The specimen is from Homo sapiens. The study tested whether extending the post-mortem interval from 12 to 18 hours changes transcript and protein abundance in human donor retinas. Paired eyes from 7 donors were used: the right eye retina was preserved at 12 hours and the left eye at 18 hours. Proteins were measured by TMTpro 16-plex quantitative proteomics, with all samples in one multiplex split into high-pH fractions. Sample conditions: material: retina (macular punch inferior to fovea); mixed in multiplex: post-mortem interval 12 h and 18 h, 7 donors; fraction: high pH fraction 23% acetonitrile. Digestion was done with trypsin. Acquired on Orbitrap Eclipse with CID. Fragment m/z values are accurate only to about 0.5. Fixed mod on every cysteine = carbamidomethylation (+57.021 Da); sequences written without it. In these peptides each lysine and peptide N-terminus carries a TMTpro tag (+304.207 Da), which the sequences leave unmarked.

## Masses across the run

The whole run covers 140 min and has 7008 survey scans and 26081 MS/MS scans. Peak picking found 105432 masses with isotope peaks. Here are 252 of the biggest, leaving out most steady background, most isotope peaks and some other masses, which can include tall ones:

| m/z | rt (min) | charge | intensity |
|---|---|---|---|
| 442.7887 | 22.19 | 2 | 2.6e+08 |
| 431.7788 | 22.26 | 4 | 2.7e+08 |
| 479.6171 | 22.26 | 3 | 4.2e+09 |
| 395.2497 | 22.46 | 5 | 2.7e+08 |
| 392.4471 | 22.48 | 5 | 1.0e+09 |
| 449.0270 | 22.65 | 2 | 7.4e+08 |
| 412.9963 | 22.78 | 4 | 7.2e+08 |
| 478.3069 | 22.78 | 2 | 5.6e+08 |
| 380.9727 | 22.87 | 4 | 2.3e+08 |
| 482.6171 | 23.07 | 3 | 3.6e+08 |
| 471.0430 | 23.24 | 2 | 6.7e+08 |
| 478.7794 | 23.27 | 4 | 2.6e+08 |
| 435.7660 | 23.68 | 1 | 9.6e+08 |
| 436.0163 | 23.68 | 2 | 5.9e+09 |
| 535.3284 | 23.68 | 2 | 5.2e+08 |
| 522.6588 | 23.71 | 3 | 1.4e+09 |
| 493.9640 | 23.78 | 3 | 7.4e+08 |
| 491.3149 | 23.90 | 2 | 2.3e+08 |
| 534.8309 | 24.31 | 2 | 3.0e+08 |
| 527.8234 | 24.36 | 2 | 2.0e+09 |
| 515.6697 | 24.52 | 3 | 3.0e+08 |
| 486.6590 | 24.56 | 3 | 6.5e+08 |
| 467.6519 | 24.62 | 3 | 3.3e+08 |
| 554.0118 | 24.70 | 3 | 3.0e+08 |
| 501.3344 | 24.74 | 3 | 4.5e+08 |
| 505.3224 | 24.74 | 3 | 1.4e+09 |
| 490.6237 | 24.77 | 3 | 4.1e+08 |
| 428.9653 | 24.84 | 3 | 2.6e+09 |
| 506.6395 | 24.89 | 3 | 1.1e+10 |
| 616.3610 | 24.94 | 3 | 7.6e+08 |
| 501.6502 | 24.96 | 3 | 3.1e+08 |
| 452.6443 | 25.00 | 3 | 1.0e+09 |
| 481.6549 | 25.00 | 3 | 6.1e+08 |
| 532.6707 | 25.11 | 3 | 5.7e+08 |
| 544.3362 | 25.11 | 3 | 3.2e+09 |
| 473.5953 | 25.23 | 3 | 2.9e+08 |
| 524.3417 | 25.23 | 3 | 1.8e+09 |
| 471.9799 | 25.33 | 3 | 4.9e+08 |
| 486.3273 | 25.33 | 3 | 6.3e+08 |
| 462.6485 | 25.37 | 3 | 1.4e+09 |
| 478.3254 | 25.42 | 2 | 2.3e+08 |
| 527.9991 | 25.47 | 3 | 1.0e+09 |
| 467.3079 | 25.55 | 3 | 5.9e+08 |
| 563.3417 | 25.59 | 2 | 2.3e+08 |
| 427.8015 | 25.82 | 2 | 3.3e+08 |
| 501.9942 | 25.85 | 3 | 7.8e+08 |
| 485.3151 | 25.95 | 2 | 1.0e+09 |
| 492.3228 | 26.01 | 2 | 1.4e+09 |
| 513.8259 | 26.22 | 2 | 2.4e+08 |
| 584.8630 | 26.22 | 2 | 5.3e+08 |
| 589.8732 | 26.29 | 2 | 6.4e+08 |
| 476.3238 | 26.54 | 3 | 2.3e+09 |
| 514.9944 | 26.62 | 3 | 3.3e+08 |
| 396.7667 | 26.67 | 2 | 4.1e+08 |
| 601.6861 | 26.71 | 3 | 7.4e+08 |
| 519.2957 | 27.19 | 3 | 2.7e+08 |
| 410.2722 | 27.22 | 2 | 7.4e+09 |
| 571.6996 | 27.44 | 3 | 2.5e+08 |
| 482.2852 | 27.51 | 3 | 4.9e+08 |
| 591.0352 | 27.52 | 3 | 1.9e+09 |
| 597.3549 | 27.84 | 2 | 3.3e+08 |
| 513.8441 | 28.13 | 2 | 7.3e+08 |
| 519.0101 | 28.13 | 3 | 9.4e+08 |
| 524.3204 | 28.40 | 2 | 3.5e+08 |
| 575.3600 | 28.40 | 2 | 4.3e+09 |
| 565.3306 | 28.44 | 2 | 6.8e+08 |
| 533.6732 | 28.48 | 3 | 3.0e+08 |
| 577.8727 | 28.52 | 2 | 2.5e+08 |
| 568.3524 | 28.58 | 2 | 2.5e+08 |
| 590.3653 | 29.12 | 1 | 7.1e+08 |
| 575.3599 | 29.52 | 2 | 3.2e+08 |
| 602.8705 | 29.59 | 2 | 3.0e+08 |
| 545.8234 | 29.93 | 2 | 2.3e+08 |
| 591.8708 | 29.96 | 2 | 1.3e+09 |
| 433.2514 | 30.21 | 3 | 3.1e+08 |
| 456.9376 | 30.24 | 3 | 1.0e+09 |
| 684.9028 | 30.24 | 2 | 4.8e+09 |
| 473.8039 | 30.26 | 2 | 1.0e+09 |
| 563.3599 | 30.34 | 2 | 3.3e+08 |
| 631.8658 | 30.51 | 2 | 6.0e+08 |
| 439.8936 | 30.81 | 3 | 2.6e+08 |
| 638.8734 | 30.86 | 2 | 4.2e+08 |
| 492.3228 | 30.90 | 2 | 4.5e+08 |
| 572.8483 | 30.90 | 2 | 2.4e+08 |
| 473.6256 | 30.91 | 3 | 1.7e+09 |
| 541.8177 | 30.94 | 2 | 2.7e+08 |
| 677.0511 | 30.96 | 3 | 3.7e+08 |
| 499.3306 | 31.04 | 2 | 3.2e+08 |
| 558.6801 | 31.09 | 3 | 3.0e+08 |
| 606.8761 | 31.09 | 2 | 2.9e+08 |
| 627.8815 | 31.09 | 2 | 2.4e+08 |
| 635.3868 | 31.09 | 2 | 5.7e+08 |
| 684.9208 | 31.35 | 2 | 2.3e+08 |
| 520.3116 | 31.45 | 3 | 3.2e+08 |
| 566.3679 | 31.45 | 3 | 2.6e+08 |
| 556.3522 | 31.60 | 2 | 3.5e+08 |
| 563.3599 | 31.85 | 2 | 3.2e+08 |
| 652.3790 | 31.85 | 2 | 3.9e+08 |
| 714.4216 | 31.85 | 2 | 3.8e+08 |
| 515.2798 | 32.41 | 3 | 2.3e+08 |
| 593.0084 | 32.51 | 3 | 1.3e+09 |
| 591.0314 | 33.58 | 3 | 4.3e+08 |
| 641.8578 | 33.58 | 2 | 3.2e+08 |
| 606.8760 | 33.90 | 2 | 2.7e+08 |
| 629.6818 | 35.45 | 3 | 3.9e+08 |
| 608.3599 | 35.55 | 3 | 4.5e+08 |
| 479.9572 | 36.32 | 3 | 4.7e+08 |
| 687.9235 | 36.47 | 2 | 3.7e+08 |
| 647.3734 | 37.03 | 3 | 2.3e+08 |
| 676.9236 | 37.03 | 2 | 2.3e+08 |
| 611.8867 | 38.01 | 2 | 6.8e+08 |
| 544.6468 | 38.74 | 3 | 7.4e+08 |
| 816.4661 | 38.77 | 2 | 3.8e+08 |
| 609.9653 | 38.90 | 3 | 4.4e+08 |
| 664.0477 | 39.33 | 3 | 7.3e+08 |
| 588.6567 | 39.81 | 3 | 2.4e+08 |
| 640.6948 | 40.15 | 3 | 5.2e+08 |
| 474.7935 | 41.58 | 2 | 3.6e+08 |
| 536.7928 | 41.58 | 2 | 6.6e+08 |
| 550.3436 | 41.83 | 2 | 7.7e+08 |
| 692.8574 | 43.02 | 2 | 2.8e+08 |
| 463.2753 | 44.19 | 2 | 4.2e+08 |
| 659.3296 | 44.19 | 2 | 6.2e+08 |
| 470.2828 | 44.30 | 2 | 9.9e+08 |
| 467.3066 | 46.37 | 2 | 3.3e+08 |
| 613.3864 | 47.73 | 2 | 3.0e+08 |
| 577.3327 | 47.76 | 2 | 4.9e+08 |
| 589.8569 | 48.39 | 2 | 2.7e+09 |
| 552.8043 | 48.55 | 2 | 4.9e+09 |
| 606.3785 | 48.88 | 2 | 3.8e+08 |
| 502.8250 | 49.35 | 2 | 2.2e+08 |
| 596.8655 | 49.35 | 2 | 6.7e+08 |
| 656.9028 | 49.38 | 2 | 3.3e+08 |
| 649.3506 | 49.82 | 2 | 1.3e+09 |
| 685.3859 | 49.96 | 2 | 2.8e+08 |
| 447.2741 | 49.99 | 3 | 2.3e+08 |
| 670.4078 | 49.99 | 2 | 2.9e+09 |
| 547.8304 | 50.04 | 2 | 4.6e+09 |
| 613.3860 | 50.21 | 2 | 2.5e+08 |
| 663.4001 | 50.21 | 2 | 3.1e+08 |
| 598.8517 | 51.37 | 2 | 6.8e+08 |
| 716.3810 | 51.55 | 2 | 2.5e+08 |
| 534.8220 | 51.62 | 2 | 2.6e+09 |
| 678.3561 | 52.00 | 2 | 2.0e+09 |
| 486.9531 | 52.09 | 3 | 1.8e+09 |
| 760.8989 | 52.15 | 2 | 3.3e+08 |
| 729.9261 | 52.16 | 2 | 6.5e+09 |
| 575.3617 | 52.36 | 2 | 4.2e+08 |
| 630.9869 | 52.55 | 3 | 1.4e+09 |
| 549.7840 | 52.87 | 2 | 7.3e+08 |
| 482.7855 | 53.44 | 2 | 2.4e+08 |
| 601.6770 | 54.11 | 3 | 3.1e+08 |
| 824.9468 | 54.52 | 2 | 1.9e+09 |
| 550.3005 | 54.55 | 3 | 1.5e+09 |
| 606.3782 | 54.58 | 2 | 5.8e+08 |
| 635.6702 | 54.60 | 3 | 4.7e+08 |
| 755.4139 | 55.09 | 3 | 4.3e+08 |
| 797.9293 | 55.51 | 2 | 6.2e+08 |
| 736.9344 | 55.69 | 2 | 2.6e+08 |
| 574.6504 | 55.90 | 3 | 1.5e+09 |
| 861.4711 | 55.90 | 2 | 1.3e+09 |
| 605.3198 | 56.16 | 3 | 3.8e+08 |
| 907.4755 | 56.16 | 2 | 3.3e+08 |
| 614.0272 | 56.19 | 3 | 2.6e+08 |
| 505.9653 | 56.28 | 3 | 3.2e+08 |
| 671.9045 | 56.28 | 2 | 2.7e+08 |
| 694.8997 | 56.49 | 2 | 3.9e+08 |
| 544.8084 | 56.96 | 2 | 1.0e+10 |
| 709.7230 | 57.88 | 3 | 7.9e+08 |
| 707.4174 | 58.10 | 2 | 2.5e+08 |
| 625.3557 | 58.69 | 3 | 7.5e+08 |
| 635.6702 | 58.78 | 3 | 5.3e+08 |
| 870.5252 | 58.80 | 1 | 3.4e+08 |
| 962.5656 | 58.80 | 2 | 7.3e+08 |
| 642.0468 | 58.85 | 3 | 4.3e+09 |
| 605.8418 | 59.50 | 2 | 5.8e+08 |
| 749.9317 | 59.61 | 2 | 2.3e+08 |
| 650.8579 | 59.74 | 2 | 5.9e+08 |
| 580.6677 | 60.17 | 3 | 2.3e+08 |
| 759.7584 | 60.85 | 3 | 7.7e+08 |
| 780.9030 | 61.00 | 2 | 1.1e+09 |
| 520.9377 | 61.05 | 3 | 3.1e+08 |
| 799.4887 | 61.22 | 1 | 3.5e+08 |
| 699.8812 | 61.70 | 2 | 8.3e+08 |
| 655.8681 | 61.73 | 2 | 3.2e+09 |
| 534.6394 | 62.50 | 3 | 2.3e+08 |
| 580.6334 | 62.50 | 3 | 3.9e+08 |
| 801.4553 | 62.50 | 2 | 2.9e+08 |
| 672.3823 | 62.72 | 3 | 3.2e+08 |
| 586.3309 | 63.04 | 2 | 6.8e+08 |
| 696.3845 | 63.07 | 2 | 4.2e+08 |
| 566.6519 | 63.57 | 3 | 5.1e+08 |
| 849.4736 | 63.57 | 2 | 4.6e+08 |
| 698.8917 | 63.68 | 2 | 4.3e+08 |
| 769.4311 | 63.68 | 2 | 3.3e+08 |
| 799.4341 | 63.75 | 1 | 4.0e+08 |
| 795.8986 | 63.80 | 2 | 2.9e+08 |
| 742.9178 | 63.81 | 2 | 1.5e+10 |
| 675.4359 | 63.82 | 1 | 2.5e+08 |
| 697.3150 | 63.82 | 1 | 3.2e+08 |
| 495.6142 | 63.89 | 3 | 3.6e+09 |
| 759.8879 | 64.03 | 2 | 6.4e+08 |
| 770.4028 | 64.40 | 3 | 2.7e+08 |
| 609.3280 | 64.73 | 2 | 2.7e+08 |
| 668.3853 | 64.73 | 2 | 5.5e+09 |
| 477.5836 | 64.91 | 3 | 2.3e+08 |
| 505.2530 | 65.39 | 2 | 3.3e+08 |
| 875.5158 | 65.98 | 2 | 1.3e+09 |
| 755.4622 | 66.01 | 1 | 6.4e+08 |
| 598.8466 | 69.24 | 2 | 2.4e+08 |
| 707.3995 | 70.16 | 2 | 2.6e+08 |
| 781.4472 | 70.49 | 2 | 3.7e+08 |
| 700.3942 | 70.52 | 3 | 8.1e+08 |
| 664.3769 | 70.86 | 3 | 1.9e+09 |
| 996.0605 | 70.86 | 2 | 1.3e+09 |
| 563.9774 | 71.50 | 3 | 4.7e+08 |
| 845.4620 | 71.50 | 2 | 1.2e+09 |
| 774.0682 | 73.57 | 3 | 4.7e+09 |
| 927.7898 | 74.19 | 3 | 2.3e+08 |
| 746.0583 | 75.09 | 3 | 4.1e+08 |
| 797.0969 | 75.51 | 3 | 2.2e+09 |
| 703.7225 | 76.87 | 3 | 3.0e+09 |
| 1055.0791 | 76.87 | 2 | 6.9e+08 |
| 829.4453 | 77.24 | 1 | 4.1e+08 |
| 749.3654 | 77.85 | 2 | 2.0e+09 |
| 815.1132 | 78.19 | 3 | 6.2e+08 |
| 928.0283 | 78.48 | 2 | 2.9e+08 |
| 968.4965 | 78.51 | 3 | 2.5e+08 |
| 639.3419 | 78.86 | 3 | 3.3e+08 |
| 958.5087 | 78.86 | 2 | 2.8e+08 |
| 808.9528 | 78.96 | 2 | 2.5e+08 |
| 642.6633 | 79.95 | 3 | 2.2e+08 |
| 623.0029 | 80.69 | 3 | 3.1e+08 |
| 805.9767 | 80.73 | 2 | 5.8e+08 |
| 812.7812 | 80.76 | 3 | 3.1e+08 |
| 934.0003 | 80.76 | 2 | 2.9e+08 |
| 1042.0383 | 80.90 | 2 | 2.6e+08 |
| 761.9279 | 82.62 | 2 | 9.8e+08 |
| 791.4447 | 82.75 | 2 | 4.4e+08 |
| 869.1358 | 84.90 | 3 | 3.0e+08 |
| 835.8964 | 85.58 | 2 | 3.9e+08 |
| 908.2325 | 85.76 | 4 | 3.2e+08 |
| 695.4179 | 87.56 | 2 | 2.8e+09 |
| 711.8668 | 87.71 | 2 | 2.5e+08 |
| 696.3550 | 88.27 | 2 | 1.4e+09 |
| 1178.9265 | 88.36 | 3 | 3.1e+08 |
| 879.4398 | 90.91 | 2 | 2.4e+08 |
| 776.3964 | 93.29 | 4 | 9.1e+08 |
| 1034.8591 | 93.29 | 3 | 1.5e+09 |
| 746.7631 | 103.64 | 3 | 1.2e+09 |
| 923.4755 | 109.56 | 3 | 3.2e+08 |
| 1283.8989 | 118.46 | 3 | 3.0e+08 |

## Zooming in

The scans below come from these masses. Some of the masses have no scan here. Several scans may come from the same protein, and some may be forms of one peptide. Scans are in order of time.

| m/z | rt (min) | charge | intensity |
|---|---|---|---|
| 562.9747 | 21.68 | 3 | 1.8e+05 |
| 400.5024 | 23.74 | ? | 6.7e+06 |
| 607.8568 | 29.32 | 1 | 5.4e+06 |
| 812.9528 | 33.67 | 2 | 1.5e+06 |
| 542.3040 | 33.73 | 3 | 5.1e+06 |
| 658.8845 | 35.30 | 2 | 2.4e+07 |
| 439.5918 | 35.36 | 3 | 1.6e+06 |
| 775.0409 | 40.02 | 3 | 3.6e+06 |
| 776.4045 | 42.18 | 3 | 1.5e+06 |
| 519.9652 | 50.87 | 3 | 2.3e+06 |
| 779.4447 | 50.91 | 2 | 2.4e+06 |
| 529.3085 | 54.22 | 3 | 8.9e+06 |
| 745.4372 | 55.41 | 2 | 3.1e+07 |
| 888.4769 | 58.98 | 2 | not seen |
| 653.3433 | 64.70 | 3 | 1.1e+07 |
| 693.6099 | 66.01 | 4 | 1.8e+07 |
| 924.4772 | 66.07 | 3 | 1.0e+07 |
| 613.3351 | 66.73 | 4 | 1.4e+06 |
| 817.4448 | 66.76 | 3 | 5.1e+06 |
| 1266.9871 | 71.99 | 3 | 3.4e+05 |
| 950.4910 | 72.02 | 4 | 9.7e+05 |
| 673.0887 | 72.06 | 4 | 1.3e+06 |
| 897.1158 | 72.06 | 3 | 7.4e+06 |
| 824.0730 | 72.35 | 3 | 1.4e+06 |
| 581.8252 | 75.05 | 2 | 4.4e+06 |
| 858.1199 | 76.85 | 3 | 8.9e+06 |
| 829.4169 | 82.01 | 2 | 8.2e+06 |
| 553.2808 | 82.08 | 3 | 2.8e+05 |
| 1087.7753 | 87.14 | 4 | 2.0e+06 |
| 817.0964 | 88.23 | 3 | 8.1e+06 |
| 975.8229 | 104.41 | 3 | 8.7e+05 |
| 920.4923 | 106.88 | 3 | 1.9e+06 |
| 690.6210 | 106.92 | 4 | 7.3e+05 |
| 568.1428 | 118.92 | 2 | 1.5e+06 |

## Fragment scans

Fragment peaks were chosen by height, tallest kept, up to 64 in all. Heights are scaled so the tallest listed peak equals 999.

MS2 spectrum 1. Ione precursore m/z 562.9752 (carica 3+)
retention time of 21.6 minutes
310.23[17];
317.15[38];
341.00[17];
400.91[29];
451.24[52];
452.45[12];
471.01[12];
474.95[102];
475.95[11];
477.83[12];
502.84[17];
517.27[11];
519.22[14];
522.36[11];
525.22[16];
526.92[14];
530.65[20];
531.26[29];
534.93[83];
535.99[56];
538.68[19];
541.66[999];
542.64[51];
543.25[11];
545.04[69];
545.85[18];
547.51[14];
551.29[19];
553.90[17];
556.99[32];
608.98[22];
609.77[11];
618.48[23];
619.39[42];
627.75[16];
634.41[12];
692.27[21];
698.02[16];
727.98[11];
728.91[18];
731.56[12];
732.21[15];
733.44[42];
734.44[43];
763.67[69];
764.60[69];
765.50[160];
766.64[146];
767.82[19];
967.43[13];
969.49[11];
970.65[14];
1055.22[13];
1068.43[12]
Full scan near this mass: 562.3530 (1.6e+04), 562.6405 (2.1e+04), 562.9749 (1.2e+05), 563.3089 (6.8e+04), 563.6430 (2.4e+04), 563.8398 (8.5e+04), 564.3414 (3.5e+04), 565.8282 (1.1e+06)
Candidate peptides:
* RGDM[Oxidation]SSNPAK, probability 0.90
Peak identities: 317.15 -> b3^2+, 451.24 -> y1, 534.93 -> b7^2+, 556.99 -> parent-H2O^3+, 619.39 -> y3, 733.44 -> y4

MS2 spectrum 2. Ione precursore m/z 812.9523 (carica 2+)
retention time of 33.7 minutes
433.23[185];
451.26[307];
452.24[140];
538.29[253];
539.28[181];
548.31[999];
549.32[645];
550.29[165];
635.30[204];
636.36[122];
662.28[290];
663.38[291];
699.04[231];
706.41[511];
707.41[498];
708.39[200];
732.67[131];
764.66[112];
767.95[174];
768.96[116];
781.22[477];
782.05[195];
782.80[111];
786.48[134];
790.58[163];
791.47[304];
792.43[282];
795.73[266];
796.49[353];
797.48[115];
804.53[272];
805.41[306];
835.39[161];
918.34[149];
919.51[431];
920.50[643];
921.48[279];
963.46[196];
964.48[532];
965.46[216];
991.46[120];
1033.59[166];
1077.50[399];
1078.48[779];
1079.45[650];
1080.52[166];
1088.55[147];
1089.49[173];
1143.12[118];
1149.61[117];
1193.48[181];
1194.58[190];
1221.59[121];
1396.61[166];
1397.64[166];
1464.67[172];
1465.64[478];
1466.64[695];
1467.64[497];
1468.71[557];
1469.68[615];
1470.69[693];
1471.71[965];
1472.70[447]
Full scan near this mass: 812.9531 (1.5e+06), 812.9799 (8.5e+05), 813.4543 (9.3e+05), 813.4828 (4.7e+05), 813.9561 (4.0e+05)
Candidate peptides:
* QCLQENPK, probability 0.99
Peak identities: 433.23 -> b1, 451.26 -> y1, 548.31 -> y2, 662.28 -> y3, 706.41 -> b3, 791.47 -> y4, 919.51 -> y5, 963.46 -> b5, 1077.50 -> b6

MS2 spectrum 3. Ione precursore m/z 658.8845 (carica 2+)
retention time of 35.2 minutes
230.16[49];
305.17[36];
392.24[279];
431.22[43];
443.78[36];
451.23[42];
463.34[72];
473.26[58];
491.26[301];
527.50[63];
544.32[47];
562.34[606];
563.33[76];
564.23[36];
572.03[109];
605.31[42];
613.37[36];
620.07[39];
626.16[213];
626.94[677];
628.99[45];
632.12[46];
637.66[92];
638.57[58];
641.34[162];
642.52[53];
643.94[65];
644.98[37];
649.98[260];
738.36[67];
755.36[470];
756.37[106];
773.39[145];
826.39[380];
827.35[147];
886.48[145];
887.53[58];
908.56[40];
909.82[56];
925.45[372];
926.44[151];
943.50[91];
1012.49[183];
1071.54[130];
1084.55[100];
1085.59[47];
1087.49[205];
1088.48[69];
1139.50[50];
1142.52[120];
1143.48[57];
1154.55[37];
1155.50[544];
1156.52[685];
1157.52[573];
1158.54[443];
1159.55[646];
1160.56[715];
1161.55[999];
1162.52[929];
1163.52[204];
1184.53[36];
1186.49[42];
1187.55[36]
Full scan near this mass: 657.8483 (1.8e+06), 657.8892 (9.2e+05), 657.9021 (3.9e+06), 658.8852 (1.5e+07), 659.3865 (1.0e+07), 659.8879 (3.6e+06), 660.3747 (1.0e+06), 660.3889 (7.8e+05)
Candidate peptides:
* SVAPNLGQAR, probability 0.99
Peak identities: 392.24 -> b1, 431.22 -> y4, 473.26 -> b2-H2O, 491.26 -> b2, 562.34 -> b3, 563.33 -> b3 M+1, 641.34 -> b4-H2O, 642.52 -> b4-H2O M+1, 649.98 -> parent-H2O^2+, 738.36 -> y7-NH3, 755.36 -> y7, 773.39 -> b5, 826.39 -> y8, 827.35 -> y8 M+1, 886.48 -> b6, 887.53 -> b6 M+1, 925.45 -> y9, 943.50 -> b7, 1071.54 -> b8, 1142.52 -> b9, 1143.48 -> b9 M+1

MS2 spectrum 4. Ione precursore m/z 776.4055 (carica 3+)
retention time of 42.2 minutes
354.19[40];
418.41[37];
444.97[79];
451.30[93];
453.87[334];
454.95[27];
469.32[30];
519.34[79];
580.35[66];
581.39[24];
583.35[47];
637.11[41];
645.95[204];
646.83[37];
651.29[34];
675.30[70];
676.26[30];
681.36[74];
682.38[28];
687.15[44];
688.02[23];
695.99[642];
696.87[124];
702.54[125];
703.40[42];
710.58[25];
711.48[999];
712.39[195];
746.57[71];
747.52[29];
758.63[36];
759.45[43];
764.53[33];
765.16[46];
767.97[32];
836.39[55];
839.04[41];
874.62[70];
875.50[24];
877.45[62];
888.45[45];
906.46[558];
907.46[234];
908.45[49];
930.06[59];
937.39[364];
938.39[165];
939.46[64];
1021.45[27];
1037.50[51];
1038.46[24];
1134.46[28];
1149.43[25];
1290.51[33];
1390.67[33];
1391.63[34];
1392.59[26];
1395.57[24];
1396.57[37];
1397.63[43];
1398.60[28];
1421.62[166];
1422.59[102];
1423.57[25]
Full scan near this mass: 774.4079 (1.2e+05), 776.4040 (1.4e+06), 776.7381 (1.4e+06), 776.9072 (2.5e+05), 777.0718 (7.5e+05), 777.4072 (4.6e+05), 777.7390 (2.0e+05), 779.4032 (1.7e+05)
Candidate peptides:
* CSVNATPQQMPQTEK, probability 0.99
Peak identities: 451.30 -> y1, 453.87 -> y5^2+, 580.35 -> y2, 581.39 -> y2 M+1, 583.35 -> y7^2+, 645.95 -> b9^2+, 651.29 -> b3, 681.36 -> y3, 682.38 -> y3 M+1, 695.99 -> y9^2+, 702.54 -> b10-H2O^2+, 711.48 -> b10^2+, 746.57 -> y10^2+, 836.39 -> b5, 839.04 -> y12^2+, 906.46 -> y5, 907.46 -> y5 M+1, 937.39 -> b6, 938.39 -> b6 M+1, 1037.50 -> y6, 1038.46 -> y6 M+1, 1290.51 -> b9, 1390.67 -> y9, 1391.63 -> y9 M+1, 1421.62 -> b10, 1422.59 -> b10 M+1

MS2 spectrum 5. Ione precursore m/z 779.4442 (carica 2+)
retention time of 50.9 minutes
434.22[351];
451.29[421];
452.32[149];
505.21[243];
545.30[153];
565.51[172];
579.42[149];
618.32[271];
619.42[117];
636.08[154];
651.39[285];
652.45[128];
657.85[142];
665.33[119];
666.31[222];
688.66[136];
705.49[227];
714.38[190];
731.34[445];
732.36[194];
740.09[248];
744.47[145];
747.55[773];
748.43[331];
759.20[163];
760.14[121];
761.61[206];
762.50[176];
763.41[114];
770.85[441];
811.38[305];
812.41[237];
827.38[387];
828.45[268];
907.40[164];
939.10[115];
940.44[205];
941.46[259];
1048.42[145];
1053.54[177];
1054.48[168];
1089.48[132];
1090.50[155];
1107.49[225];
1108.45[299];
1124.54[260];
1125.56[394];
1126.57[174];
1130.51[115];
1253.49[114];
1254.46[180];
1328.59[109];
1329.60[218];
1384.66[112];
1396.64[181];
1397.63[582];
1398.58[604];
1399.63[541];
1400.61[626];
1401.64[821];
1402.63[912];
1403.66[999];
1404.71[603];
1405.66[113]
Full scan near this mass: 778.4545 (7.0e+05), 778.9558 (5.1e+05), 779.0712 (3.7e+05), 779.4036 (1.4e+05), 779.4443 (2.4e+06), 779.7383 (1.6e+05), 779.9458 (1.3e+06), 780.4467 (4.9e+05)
Candidate peptides:
* EALECSLK, probability 0.99
Peak identities: 434.22 -> b1, 451.29 -> y1, 452.32 -> y1 M+1, 505.21 -> b2, 618.32 -> b3, 619.42 -> b3 M+1, 651.39 -> y3, 652.45 -> y3 M+1, 770.85 -> parent-H2O^2+, 811.38 -> y4, 907.40 -> b5, 940.44 -> y5, 1053.54 -> y6, 1089.48 -> b7-H2O, 1107.49 -> b7, 1124.54 -> y7

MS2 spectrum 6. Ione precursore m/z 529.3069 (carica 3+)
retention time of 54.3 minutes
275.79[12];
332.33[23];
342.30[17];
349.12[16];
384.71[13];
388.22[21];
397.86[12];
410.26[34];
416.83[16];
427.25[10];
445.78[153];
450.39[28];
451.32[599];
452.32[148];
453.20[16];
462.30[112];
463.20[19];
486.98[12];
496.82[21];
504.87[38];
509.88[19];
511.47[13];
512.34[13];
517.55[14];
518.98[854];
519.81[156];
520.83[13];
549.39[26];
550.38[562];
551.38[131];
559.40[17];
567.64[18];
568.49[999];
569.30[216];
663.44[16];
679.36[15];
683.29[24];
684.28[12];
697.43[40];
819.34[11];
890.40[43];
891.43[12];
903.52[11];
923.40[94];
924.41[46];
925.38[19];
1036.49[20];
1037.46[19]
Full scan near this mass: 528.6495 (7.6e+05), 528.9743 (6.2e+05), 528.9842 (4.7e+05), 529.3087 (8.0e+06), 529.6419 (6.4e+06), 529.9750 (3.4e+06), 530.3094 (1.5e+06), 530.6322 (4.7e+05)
Candidate peptides:
* MATADEIVK, probability 0.90
Peak identities: 332.33 -> y3^2+, 451.32 -> y1, 452.32 -> y1 M+1, 462.30 -> b6^2+, 518.98 -> b7^2+, 550.38 -> y2, 551.38 -> y2 M+1, 568.49 -> b8^2+, 890.40 -> y5-NH3, 891.43 -> y5-NH3 M+1, 923.40 -> b6, 924.41 -> b6 M+1

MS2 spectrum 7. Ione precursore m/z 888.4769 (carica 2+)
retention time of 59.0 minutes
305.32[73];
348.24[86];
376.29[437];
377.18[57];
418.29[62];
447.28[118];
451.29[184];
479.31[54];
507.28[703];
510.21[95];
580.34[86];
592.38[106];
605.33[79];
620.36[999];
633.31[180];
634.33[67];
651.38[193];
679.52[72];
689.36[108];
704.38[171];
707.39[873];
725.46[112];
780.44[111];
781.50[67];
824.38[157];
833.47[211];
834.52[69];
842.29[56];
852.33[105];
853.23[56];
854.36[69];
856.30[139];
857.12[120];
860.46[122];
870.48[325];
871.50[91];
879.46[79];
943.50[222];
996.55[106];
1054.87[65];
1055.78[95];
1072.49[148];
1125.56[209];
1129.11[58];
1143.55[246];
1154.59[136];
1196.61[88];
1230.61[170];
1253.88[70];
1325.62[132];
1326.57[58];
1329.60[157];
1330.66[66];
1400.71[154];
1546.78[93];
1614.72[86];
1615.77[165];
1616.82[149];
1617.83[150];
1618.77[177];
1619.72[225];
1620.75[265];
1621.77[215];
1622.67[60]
Candidate peptides:
* AAWAEYEAEK, probability 0.99
Peak identities: 348.24 -> a1, 376.29 -> b1, 377.18 -> b1 M+1, 447.28 -> b2, 451.29 -> y1, 580.34 -> y2, 605.33 -> a3, 633.31 -> b3, 651.38 -> y3, 704.38 -> b4, 780.44 -> y4, 781.50 -> y4 M+1, 833.47 -> b5, 834.52 -> b5 M+1, 879.46 -> parent-H2O^2+, 943.50 -> y5, 996.55 -> b6, 1072.49 -> y6, 1125.56 -> b7, 1143.55 -> y7, 1196.61 -> b8, 1325.62 -> b9, 1326.57 -> b9 M+1, 1329.60 -> y8, 1330.66 -> y8 M+1, 1400.71 -> y9

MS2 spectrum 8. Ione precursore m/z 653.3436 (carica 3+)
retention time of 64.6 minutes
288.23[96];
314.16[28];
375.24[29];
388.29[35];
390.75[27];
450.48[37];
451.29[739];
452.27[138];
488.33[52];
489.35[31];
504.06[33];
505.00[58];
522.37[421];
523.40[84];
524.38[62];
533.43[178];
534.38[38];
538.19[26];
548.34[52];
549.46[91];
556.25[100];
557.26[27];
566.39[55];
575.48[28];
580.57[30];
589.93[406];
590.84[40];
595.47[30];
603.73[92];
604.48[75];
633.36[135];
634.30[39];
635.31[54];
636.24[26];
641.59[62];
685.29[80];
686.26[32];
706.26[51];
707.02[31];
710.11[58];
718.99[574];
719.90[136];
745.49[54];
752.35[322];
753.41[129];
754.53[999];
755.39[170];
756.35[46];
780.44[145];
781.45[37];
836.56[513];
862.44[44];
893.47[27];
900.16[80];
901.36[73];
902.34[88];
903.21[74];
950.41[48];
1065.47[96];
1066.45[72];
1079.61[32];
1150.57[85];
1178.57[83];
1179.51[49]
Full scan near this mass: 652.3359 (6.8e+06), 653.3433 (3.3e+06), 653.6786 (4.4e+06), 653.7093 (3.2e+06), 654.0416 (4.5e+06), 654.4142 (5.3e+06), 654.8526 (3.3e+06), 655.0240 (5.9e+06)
Candidate peptides:
* TCWPTDLEEAK, probability 0.99
Peak identities: 390.75 -> y4^2+, 451.29 -> y1, 452.27 -> y1 M+1, 505.00 -> y6^2+, 522.37 -> y2, 523.40 -> y2 M+1, 533.43 -> b6^2+, 538.19 -> a2, 548.34 -> b2-H2O, 566.39 -> b2, 589.93 -> b7^2+, 603.73 -> y8^2+, 633.36 -> y3-H2O, 634.30 -> y3-H2O M+1, 718.99 -> b9^2+, 752.35 -> b3, 753.41 -> b3 M+1, 754.53 -> b10^2+, 780.44 -> y4, 781.45 -> y4 M+1, 893.47 -> y5, 950.41 -> b5, 1065.47 -> b6, 1066.45 -> b6 M+1, 1150.57 -> a7, 1178.57 -> b7, 1179.51 -> b7 M+1

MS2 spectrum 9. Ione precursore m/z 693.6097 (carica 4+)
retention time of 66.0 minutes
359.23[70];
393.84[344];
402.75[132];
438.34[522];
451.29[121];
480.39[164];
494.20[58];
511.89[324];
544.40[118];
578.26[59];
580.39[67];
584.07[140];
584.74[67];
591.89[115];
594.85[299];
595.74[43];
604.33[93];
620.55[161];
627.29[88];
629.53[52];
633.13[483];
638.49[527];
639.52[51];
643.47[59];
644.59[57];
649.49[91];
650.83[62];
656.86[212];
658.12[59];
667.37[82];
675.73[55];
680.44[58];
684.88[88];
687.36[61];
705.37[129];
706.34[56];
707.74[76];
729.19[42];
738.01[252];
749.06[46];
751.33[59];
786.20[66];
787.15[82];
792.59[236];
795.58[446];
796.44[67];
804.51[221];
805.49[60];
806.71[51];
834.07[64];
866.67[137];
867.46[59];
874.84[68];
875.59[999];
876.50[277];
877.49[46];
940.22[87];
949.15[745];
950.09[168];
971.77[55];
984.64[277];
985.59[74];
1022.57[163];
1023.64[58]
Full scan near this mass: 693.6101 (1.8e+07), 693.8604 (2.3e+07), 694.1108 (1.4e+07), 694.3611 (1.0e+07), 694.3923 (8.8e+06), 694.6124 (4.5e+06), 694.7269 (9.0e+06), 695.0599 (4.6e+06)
Candidate peptides:
* DLATVAFCDAQSTQEIHEK, probability 0.99
Peak identities: 359.23 -> y3^2+, 402.75 -> b5^2+, 438.34 -> b6^2+, 451.29 -> y1, 480.39 -> y5^2+, 511.89 -> b7^2+, 544.40 -> y6^2+, 580.39 -> y2, 584.07 -> y12^3+, 594.85 -> y7^2+, 604.33 -> b3, 633.13 -> y13^3+, 638.49 -> y8^2+, 649.49 -> b9^2+, 656.86 -> y14^3+, 684.88 -> b10^2+, 687.36 -> b4-H2O, 705.37 -> b4, 706.34 -> b4 M+1, 738.01 -> y10^2+, 749.06 -> b11^2+, 792.59 -> b12^2+, 795.58 -> y11^2+, 804.51 -> b5, 805.49 -> b5 M+1, 875.59 -> y12^2+ or b6, 949.15 -> y13^2+, 984.64 -> y14^2+, 1022.57 -> b7, 1023.64 -> b7 M+1

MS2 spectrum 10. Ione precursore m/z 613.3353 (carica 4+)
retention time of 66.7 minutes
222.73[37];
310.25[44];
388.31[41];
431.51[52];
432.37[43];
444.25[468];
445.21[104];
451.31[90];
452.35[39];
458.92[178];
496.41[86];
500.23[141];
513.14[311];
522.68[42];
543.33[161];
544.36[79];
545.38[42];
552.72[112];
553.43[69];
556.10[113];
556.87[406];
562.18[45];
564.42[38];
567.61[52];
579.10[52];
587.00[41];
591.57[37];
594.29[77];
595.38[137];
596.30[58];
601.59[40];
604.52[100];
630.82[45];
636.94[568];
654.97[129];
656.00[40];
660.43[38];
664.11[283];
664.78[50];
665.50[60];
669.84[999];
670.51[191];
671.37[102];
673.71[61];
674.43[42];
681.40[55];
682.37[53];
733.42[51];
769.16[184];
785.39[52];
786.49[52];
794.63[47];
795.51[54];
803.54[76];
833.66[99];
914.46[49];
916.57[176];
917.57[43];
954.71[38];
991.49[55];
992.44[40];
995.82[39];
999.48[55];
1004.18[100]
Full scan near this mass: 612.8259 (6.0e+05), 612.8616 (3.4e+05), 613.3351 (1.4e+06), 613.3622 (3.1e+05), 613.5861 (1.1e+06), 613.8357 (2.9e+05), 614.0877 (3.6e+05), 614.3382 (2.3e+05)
Candidate peptides:
* WEIEELKENQVPGDR, probability 0.99
Peak identities: 444.25 -> y4, 445.21 -> y4 M+1, 496.41 -> b5^2+, 543.33 -> y5, 544.36 -> y5 M+1, 733.42 -> b3, 769.16 -> b7^2+, 785.39 -> y7, 833.66 -> b8^2+, 914.46 -> y8, 954.71 -> b10^2+, 991.49 -> b5, 992.44 -> b5 M+1, 1004.18 -> b11^2+

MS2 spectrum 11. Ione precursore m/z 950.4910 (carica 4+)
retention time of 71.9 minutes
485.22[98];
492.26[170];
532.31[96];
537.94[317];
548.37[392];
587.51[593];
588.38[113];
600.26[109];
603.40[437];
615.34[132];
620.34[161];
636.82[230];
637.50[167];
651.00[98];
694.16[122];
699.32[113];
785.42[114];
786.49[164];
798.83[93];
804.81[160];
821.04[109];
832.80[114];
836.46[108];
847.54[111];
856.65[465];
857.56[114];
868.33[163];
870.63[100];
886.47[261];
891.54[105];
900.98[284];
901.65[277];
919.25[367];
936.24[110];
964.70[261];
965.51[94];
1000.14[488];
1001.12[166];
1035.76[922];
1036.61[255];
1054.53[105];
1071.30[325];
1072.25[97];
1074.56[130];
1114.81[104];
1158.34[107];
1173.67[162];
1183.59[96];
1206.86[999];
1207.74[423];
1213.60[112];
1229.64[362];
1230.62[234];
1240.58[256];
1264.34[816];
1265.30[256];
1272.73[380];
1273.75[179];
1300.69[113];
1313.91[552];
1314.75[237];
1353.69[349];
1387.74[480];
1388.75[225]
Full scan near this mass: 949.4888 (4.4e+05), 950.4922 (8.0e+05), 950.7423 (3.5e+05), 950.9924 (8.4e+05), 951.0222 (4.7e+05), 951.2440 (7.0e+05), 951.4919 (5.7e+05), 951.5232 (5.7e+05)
Candidate peptides:
* QVAPTCLVVDPSSAAAPEGSTGVAPGALN[Deamidated]RGYGPAR, probability 0.85
* other, probability 0.15
Peak identities: 532.31 -> b2, 603.40 -> b3, 615.34 -> y12^2+, 620.34 -> y6, 651.00 -> y13^2+, 891.54 -> y8, 964.70 -> y20^2+, 1000.14 -> y21^2+, 1035.76 -> y22^2+, 1071.30 -> y23^2+, 1074.56 -> b7, 1114.81 -> y24^2+, 1158.34 -> y25^2+, 1173.67 -> b8, 1206.86 -> y26^2+, 1229.64 -> y12, 1230.62 -> y12 M+1, 1264.34 -> y27^2+, 1272.73 -> b9, 1273.75 -> b9 M+1, 1300.69 -> y13, 1313.91 -> y28^2+, 1353.69 -> b26-H2O^2+, 1387.74 -> b10, 1388.75 -> b10 M+1

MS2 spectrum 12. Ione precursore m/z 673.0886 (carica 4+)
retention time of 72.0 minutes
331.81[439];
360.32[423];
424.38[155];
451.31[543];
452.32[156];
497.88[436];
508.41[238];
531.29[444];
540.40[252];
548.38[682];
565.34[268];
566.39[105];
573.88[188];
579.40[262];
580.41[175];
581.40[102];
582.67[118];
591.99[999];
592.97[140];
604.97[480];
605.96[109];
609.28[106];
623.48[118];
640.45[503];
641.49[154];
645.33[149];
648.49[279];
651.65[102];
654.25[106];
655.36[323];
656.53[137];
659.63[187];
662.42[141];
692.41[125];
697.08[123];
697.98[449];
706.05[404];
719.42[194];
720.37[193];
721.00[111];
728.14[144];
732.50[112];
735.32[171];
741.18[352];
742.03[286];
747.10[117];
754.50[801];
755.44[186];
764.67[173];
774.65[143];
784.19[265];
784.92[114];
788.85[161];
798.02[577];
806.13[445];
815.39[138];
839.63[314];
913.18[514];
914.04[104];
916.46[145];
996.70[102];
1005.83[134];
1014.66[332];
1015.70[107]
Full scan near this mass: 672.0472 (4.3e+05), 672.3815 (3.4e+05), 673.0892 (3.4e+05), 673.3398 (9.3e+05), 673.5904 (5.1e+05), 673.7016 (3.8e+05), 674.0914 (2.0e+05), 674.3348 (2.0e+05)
Candidate peptides:
* M[Oxidation]AYETYEADLSTFQGPGGK, probability 0.99
Peak identities: 331.81 -> y4^2+, 424.38 -> y6^2+ or a1, 451.31 -> y1, 497.88 -> y7^2+, 508.41 -> y2, 548.38 -> y8^2+ or y3-NH3, 565.34 -> y3, 566.39 -> y3 M+1, 591.99 -> y9^2+, 648.49 -> y10^2+, 662.42 -> y4, 697.98 -> b9^2+, 706.05 -> y11^2+, 719.42 -> y5, 741.18 -> y12^2+, 754.50 -> b10^2+, 798.02 -> b11^2+, 806.13 -> y13^2+, 815.39 -> b4, 839.63 -> b12-H2O^2+, 913.18 -> b13-H2O^2+, 916.46 -> b5, 1014.66 -> b15^2+

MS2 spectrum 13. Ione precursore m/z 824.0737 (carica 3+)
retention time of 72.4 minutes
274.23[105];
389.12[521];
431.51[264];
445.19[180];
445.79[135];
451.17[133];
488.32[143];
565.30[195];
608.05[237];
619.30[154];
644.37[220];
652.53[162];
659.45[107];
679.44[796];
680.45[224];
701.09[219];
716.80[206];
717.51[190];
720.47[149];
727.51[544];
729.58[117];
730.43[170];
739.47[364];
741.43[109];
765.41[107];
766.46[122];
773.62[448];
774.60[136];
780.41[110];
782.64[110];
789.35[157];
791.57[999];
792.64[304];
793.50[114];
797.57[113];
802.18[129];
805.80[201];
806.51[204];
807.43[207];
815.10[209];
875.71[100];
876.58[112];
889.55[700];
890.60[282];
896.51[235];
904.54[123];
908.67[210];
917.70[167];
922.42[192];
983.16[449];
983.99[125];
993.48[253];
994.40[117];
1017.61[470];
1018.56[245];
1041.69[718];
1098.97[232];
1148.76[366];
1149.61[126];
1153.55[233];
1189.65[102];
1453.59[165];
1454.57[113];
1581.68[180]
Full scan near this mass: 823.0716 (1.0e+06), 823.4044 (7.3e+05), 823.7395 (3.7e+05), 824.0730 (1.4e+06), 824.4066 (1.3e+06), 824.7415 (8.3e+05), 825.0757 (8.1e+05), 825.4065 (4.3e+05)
Candidate peptides:
* FINPIQN[Deamidated]GQCADSTMVDVR, probability 0.95
Peak identities: 274.23 -> y2, 389.12 -> y3, 488.32 -> y4, 565.30 -> b2, 619.30 -> y5, 659.45 -> b9^2+, 679.44 -> b3, 680.45 -> b3 M+1, 720.47 -> y6, 727.51 -> y13^2+, 730.43 -> b10-H2O^2+, 739.47 -> b10^2+, 789.35 -> y7-H2O, 791.57 -> y14^2+, 807.43 -> y7, 889.55 -> b5, 890.60 -> b5 M+1, 896.51 -> y16^2+, 917.70 -> b14-H2O^2+, 922.42 -> y8, 983.16 -> b15-H2O^2+, 993.48 -> y9, 994.40 -> y9 M+1, 1017.61 -> b6, 1018.56 -> b6 M+1, 1041.69 -> b16^2+, 1098.97 -> b17^2+, 1148.76 -> b18^2+, 1153.55 -> y10, 1189.65 -> b8, 1453.59 -> y13, 1454.57 -> y13 M+1, 1581.68 -> y14

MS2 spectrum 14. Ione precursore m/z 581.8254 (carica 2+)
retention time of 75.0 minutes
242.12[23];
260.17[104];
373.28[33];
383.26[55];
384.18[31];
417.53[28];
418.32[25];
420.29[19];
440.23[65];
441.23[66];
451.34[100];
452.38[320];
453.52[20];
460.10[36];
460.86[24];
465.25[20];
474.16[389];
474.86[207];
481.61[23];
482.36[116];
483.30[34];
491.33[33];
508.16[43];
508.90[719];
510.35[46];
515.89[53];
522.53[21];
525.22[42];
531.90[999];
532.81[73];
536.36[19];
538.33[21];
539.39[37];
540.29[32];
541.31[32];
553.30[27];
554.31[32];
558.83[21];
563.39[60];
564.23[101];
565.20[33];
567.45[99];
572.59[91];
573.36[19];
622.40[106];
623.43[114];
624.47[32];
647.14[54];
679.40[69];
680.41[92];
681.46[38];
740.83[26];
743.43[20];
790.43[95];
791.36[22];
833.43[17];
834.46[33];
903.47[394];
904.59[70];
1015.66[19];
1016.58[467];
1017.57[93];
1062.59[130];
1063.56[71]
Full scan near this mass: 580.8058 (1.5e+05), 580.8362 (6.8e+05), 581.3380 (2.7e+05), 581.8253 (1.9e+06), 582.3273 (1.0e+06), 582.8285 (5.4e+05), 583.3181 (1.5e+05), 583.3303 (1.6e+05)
Candidate peptides:
* DPSWIIQ, probability 0.90
Peak identities: 242.12 -> y2-H2O, 260.17 -> y2, 373.28 -> y3, 420.29 -> b1, 572.59 -> parent-H2O^2+, 790.43 -> b4, 791.36 -> b4 M+1, 903.47 -> b5, 904.59 -> b5 M+1, 1016.58 -> b6, 1017.57 -> b6 M+1

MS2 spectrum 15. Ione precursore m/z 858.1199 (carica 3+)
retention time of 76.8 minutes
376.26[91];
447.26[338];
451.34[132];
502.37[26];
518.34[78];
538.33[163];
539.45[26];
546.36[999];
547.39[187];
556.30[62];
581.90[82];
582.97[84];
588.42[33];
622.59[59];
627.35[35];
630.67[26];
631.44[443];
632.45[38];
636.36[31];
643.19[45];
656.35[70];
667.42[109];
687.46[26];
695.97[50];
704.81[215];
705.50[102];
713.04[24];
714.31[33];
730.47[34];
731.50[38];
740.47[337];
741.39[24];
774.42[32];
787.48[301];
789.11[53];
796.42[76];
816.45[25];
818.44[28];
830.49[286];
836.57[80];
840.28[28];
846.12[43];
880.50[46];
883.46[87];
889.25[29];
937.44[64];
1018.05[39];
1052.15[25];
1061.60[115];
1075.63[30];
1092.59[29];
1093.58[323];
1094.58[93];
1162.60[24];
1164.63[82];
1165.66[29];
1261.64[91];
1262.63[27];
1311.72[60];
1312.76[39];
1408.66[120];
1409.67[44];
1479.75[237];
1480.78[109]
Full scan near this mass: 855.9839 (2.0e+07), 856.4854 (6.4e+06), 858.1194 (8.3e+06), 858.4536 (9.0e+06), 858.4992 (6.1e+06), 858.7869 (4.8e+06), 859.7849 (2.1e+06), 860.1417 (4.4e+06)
Candidate peptides:
* TVMDEGPQVFAPLSEESK, probability 0.99
Peak identities: 376.26 -> b4^2+, 451.34 -> y1, 538.33 -> y2, 539.45 -> y2 M+1, 581.90 -> b8^2+, 582.97 -> y8^2+, 631.44 -> b9^2+, 636.36 -> b3, 656.35 -> y9^2+, 667.42 -> y3, 695.97 -> b10-H2O^2+, 704.81 -> b10^2+, 731.50 -> b11-H2O^2+, 740.47 -> b11^2+, 789.11 -> b12^2+, 796.42 -> y4, 818.44 -> y12^2+, 836.57 -> b13-H2O^2+, 880.50 -> b5, 883.46 -> y5, 937.44 -> b6, 1018.05 -> b16^2+, 1061.60 -> b17^2+, 1093.58 -> y7, 1094.58 -> y7 M+1, 1162.60 -> b8, 1164.63 -> y8, 1165.66 -> y8 M+1, 1261.64 -> b9, 1262.63 -> b9 M+1, 1311.72 -> y9, 1312.76 -> y9 M+1, 1408.66 -> b10, 1409.67 -> b10 M+1, 1479.75 -> b11, 1480.78 -> b11 M+1

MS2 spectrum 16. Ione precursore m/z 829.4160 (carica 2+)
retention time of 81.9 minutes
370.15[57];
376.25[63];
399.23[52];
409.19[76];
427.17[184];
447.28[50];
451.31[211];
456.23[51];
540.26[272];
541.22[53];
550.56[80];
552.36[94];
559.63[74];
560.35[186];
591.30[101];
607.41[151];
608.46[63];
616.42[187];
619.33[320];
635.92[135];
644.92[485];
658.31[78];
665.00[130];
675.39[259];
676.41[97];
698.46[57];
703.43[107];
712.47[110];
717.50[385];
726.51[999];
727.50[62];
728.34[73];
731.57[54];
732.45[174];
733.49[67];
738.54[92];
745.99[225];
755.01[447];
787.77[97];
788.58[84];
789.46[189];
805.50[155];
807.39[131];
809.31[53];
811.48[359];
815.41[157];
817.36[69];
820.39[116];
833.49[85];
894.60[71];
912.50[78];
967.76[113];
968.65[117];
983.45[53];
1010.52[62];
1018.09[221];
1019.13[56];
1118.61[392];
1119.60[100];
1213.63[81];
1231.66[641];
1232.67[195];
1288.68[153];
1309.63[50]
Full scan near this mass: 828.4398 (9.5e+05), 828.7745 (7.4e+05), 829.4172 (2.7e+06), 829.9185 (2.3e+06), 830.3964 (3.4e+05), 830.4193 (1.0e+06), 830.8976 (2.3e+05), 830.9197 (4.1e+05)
Candidate peptides:
* AALDGTPGMIGYGM, probability 0.99
Peak identities: 370.15 -> y3, 376.25 -> b1, 409.19 -> y4-H2O, 427.17 -> y4, 447.28 -> b2, 540.26 -> y5, 541.22 -> y5 M+1, 560.35 -> b3, 675.39 -> b4, 676.41 -> b4 M+1, 728.34 -> y7, 732.45 -> b5, 733.49 -> b5 M+1, 805.50 -> a6, 807.39 -> y8-H2O, 815.41 -> b6-H2O, 820.39 -> parent-H2O^2+, 833.49 -> b6, 912.50 -> b7-H2O, 983.45 -> y10, 1118.61 -> b9, 1119.60 -> b9 M+1, 1213.63 -> b10-H2O, 1231.66 -> b10, 1232.67 -> b10 M+1, 1288.68 -> b11

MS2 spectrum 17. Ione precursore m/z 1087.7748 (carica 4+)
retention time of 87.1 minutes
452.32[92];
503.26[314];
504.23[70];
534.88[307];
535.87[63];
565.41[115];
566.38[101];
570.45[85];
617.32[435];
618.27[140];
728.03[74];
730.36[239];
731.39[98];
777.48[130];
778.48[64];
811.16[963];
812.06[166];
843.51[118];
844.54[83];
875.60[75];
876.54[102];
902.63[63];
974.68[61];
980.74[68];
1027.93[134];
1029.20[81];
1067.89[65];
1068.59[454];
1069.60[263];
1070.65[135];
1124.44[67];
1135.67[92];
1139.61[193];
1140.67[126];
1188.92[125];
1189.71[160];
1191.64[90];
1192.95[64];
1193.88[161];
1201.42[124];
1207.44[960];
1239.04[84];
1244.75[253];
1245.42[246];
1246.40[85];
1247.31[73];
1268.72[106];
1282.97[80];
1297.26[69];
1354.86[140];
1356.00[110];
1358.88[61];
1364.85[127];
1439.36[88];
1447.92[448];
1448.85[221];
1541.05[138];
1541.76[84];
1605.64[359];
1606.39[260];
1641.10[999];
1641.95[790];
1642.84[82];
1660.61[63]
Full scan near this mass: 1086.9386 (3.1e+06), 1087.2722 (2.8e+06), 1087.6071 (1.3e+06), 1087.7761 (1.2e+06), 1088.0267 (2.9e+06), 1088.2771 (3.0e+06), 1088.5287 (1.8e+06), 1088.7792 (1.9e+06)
Candidate peptides:
* FIPDPNAEKPDDWNEDTDGEWEAPQILNPACR, probability 0.99
Peak identities: 452.32 -> b1, 503.26 -> y4, 504.23 -> y4 M+1, 534.88 -> y9^2+, 565.41 -> b2, 570.45 -> y10^2+, 617.32 -> y5, 618.27 -> y5 M+1, 728.03 -> y12^2+, 730.36 -> y6, 731.39 -> y6 M+1, 777.48 -> b4, 778.48 -> b4 M+1, 811.16 -> b9^2+, 843.51 -> y7, 974.68 -> b12^2+, 1068.59 -> y9, 1069.60 -> y9 M+1, 1139.61 -> y10, 1140.67 -> y10 M+1, 1201.42 -> y20^2+, 1268.72 -> y11, 1297.26 -> b17^2+, 1354.86 -> b18^2+, 1364.85 -> y23^2+, 1447.92 -> b20^2+, 1541.05 -> b21^2+, 1605.64 -> b22^2+, 1641.10 -> b23^2+

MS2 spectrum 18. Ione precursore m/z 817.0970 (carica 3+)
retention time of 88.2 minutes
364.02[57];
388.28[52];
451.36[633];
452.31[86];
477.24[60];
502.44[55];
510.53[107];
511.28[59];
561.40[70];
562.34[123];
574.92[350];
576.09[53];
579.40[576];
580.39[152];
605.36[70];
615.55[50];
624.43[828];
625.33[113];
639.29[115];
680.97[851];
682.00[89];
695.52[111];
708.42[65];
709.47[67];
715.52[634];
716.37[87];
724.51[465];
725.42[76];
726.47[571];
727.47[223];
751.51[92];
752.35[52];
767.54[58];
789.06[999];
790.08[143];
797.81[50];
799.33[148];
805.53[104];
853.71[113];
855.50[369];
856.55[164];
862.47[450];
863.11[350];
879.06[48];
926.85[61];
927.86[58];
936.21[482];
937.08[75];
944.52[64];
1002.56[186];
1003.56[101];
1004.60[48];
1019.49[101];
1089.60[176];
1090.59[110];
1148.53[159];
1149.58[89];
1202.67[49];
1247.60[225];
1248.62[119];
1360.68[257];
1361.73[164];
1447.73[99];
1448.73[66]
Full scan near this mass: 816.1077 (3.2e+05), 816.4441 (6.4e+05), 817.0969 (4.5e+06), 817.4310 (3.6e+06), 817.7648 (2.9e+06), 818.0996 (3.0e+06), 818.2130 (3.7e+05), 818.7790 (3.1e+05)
Candidate peptides:
* NEGEDGLEVLSFEFQK, probability 0.99
Peak identities: 451.36 -> y1, 452.31 -> y1 M+1, 561.40 -> y2-H2O, 562.34 -> y2-NH3, 574.92 -> b8^2+, 579.40 -> y2, 580.39 -> y2 M+1, 605.36 -> b3, 615.55 -> b9-H2O^2+, 624.43 -> b9^2+, 680.97 -> b10^2+, 708.42 -> y3-H2O, 709.47 -> y3-NH3, 715.52 -> b11-H2O^2+, 724.51 -> b11^2+, 726.47 -> y3, 727.47 -> y3 M+1, 789.06 -> b12-H2O^2+, 797.81 -> b12^2+, 853.71 -> b13-H2O^2+, 855.50 -> y4, 856.55 -> y4 M+1, 862.47 -> b13^2+, 936.21 -> b14^2+, 1002.56 -> y5, 1003.56 -> y5 M+1, 1019.49 -> b7, 1089.60 -> y6, 1090.59 -> y6 M+1, 1148.53 -> b8, 1149.58 -> b8 M+1, 1202.67 -> y7, 1247.60 -> b9, 1248.62 -> b9 M+1, 1360.68 -> b10, 1361.73 -> b10 M+1, 1447.73 -> b11, 1448.73 -> b11 M+1

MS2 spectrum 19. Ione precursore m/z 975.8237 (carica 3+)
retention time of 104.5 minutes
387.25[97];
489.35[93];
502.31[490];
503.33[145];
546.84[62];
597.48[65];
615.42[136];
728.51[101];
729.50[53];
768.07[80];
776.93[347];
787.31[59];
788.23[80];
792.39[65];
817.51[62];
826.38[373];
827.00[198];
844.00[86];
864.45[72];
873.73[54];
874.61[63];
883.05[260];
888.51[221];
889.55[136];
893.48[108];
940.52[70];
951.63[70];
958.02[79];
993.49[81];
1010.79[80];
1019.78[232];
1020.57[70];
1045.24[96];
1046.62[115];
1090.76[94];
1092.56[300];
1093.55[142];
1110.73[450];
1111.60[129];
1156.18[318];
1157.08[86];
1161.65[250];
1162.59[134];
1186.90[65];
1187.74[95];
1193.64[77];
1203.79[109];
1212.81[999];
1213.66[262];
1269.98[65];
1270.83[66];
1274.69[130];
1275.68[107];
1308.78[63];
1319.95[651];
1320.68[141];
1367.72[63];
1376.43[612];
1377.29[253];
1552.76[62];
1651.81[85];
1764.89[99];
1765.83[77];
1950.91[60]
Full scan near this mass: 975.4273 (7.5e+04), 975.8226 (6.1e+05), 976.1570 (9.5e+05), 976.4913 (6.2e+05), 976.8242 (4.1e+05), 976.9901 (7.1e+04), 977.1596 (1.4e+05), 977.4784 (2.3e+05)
Candidate peptides:
* ALSCQEVTDDEVLDASCLLDVLR, probability 0.99
Peak identities: 387.25 -> y3, 489.35 -> b2, 502.31 -> y4, 503.33 -> y4 M+1, 546.84 -> b7^2+, 615.42 -> y5, 728.51 -> y6, 729.50 -> y6 M+1, 768.07 -> b11-H2O^2+, 776.93 -> b11^2+, 817.51 -> b12-H2O^2+, 826.38 -> b12^2+, 864.45 -> b5, 883.05 -> b13^2+, 888.51 -> y7, 889.55 -> y7 M+1, 940.52 -> b14^2+, 958.02 -> y17-H2O^2+, 993.49 -> b6, 1010.79 -> b16-H2O^2+, 1019.78 -> b16^2+, 1046.62 -> y9, 1090.76 -> b17-H2O^2+, 1092.56 -> b7, 1093.55 -> b7 M+1, 1156.18 -> b18^2+, 1161.65 -> y10, 1162.59 -> y10 M+1, 1193.64 -> b8, 1203.79 -> b19-H2O^2+, 1212.81 -> b19^2+, 1269.98 -> b20^2+, 1274.69 -> y11, 1308.78 -> b9, 1319.95 -> b21^2+, 1376.43 -> b22^2+, 1552.76 -> b11, 1651.81 -> b12, 1764.89 -> b13, 1765.83 -> b13 M+1, 1950.91 -> b15

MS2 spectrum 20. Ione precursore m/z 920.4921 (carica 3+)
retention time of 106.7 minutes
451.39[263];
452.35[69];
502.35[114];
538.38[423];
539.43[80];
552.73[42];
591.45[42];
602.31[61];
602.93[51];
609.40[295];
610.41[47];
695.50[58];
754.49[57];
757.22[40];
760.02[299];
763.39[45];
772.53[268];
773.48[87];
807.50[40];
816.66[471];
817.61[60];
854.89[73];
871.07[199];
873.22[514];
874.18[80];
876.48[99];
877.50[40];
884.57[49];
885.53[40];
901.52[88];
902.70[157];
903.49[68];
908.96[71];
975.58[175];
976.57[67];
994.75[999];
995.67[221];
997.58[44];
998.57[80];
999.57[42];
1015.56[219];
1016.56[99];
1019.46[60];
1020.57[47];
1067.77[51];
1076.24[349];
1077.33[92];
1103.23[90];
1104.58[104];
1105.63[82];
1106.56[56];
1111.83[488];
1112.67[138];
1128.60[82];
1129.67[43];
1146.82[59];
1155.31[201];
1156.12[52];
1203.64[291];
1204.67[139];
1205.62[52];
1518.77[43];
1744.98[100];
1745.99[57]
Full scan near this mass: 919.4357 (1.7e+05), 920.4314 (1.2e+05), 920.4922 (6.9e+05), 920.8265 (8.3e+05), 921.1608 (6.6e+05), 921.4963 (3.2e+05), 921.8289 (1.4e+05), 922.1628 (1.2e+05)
Candidate peptides:
* NSEQIVEVGEELINEYASK, probability 0.99
Peak identities: 451.39 -> y1, 452.35 -> y1 M+1, 538.38 -> y2, 539.43 -> y2 M+1, 591.45 -> y3-H2O, 609.40 -> y3, 610.41 -> y3 M+1, 695.50 -> b10^2+, 754.49 -> y4-H2O, 760.02 -> b11^2+, 763.39 -> b4, 772.53 -> y4, 773.48 -> y4 M+1, 807.50 -> b12-H2O^2+, 816.66 -> b12^2+, 873.22 -> b13^2+, 876.48 -> b5, 877.50 -> b5 M+1, 901.52 -> y5, 975.58 -> b6, 976.57 -> b6 M+1, 994.75 -> b15^2+, 997.58 -> y6-H2O, 998.57 -> y6-NH3, 999.57 -> y6-NH3 M+1, 1015.56 -> y6, 1016.56 -> y6 M+1, 1076.24 -> b16^2+, 1104.58 -> b7, 1105.63 -> b7 M+1, 1111.83 -> b17^2+, 1128.60 -> y7, 1129.67 -> y7 M+1, 1155.31 -> b18^2+, 1203.64 -> b8, 1204.67 -> b8 M+1, 1518.77 -> b11, 1744.98 -> b13, 1745.99 -> b13 M+1

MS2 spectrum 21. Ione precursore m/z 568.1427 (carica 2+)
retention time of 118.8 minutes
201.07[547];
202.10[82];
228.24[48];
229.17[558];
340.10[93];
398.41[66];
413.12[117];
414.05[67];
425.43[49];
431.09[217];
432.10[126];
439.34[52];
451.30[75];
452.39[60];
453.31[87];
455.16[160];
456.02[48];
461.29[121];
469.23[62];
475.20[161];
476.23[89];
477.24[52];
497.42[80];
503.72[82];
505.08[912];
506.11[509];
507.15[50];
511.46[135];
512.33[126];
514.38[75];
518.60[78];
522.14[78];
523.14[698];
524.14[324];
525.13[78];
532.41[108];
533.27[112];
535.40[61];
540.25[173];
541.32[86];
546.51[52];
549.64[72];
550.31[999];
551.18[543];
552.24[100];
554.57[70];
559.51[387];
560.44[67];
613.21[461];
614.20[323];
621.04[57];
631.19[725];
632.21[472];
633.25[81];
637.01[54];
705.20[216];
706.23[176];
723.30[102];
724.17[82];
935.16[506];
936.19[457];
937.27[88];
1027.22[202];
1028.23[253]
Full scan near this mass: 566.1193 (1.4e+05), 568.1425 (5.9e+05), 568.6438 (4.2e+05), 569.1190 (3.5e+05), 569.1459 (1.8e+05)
Candidate peptides: unassigned

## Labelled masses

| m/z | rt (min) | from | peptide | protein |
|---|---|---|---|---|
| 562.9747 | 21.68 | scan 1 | RGDM[Oxidation]SSNPAK | TNC |
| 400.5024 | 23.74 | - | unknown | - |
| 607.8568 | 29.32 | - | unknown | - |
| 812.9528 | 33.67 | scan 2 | QCLQENPK | PITRM1 |
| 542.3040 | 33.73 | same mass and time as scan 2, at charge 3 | QCLQENPK | PITRM1 |
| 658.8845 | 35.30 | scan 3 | SVAPNLGQAR | CTBP2 |
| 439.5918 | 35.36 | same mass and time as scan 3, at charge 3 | SVAPNLGQAR | CTBP2 |
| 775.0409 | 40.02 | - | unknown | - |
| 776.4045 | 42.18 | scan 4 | CSVNATPQQMPQTEK | PITRM1 |
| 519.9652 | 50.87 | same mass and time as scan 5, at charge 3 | EALECSLK | ATP13A1 |
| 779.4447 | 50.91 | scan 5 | EALECSLK | ATP13A1 |
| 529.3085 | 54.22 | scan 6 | MATADEIVK | TKFC |
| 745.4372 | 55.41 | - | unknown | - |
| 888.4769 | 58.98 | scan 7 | AAWAEYEAEK | ATRX |
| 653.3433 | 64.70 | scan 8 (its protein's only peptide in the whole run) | TCWPTDLEEAK | XPO5 (rests on one peptide) |
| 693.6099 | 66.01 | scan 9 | DLATVAFCDAQSTQEIHEK | CTBP2 (or a close relative) |
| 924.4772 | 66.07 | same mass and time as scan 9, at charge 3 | DLATVAFCDAQSTQEIHEK | CTBP2 (or a close relative) |
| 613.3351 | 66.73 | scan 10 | WEIEELKENQVPGDR | CLGN |
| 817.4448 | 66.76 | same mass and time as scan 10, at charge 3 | WEIEELKENQVPGDR | CLGN |
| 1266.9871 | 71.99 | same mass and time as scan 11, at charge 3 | QVAPTCLVVDPSSAAAPEGSTGVAPGALN[Deamidated]RGYGPAR | CTBP2 |
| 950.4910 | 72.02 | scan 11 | QVAPTCLVVDPSSAAAPEGSTGVAPGALN[Deamidated]RGYGPAR | CTBP2 |
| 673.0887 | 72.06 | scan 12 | M[Oxidation]AYETYEADLSTFQGPGGK | CTBP2 |
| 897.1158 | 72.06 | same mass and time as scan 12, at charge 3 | M[Oxidation]AYETYEADLSTFQGPGGK | CTBP2 |
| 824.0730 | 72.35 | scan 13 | FINPIQN[Deamidated]GQCADSTMVDVR | ATRX |
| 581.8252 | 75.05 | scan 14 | DPSWIIQ | PITRM1 |
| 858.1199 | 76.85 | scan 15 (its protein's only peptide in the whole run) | TVMDEGPQVFAPLSEESK | ZW10 (rests on one peptide) |
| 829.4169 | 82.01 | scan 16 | AALDGTPGMIGYGM | QDPR |
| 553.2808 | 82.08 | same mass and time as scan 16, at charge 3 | AALDGTPGMIGYGM | QDPR |
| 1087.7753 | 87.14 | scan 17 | FIPDPNAEKPDDWNEDTDGEWEAPQILNPACR | CLGN |
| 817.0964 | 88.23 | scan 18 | NEGEDGLEVLSFEFQK | ATP13A1 |
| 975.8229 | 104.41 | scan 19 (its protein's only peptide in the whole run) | ALSCQEVTDDEVLDASCLLDVLR | USP30 (rests on one peptide) |
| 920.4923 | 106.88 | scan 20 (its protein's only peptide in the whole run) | NSEQIVEVGEELINEYASK | EMC2 (rests on one peptide) |
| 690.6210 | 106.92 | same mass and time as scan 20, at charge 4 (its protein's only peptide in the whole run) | NSEQIVEVGEELINEYASK | EMC2 (rests on one peptide) |
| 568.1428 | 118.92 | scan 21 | unknown | - |

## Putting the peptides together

- Scans 2, 4 and 14: 3 peptides of Presequence protease, mitochondrial (PITRM1, Q5JRX3). These scans cover residues 476-483, 780-794 and 1031-1037 of its 1037 residues.
- Scans 3, 9, 11 and 12: 4 peptides of Isoform 2 of C-terminal-binding protein 2 (CTBP2, P56545-2). These scans cover residues 226-261, 268-286, 331-340 and 593-611 of its 985 residues. 1 of the peptides could also come from a close relative.
- Scans 5 and 18: 2 peptides of Endoplasmic reticulum transmembrane helix translocase (ATP13A1, Q9HD20). These scans cover residues 161-176 and 707-714 of its 1204 residues.
- Scans 7 and 13: 2 peptides of Transcriptional regulator ATRX (ATRX, P46100). These scans cover residues 1780-1798 and 2273-2282 of its 2492 residues.
- Scans 10 and 17: 2 peptides of Calmegin (CLGN, O14967). These scans cover residues 95-109 and 321-352 of its 610 residues.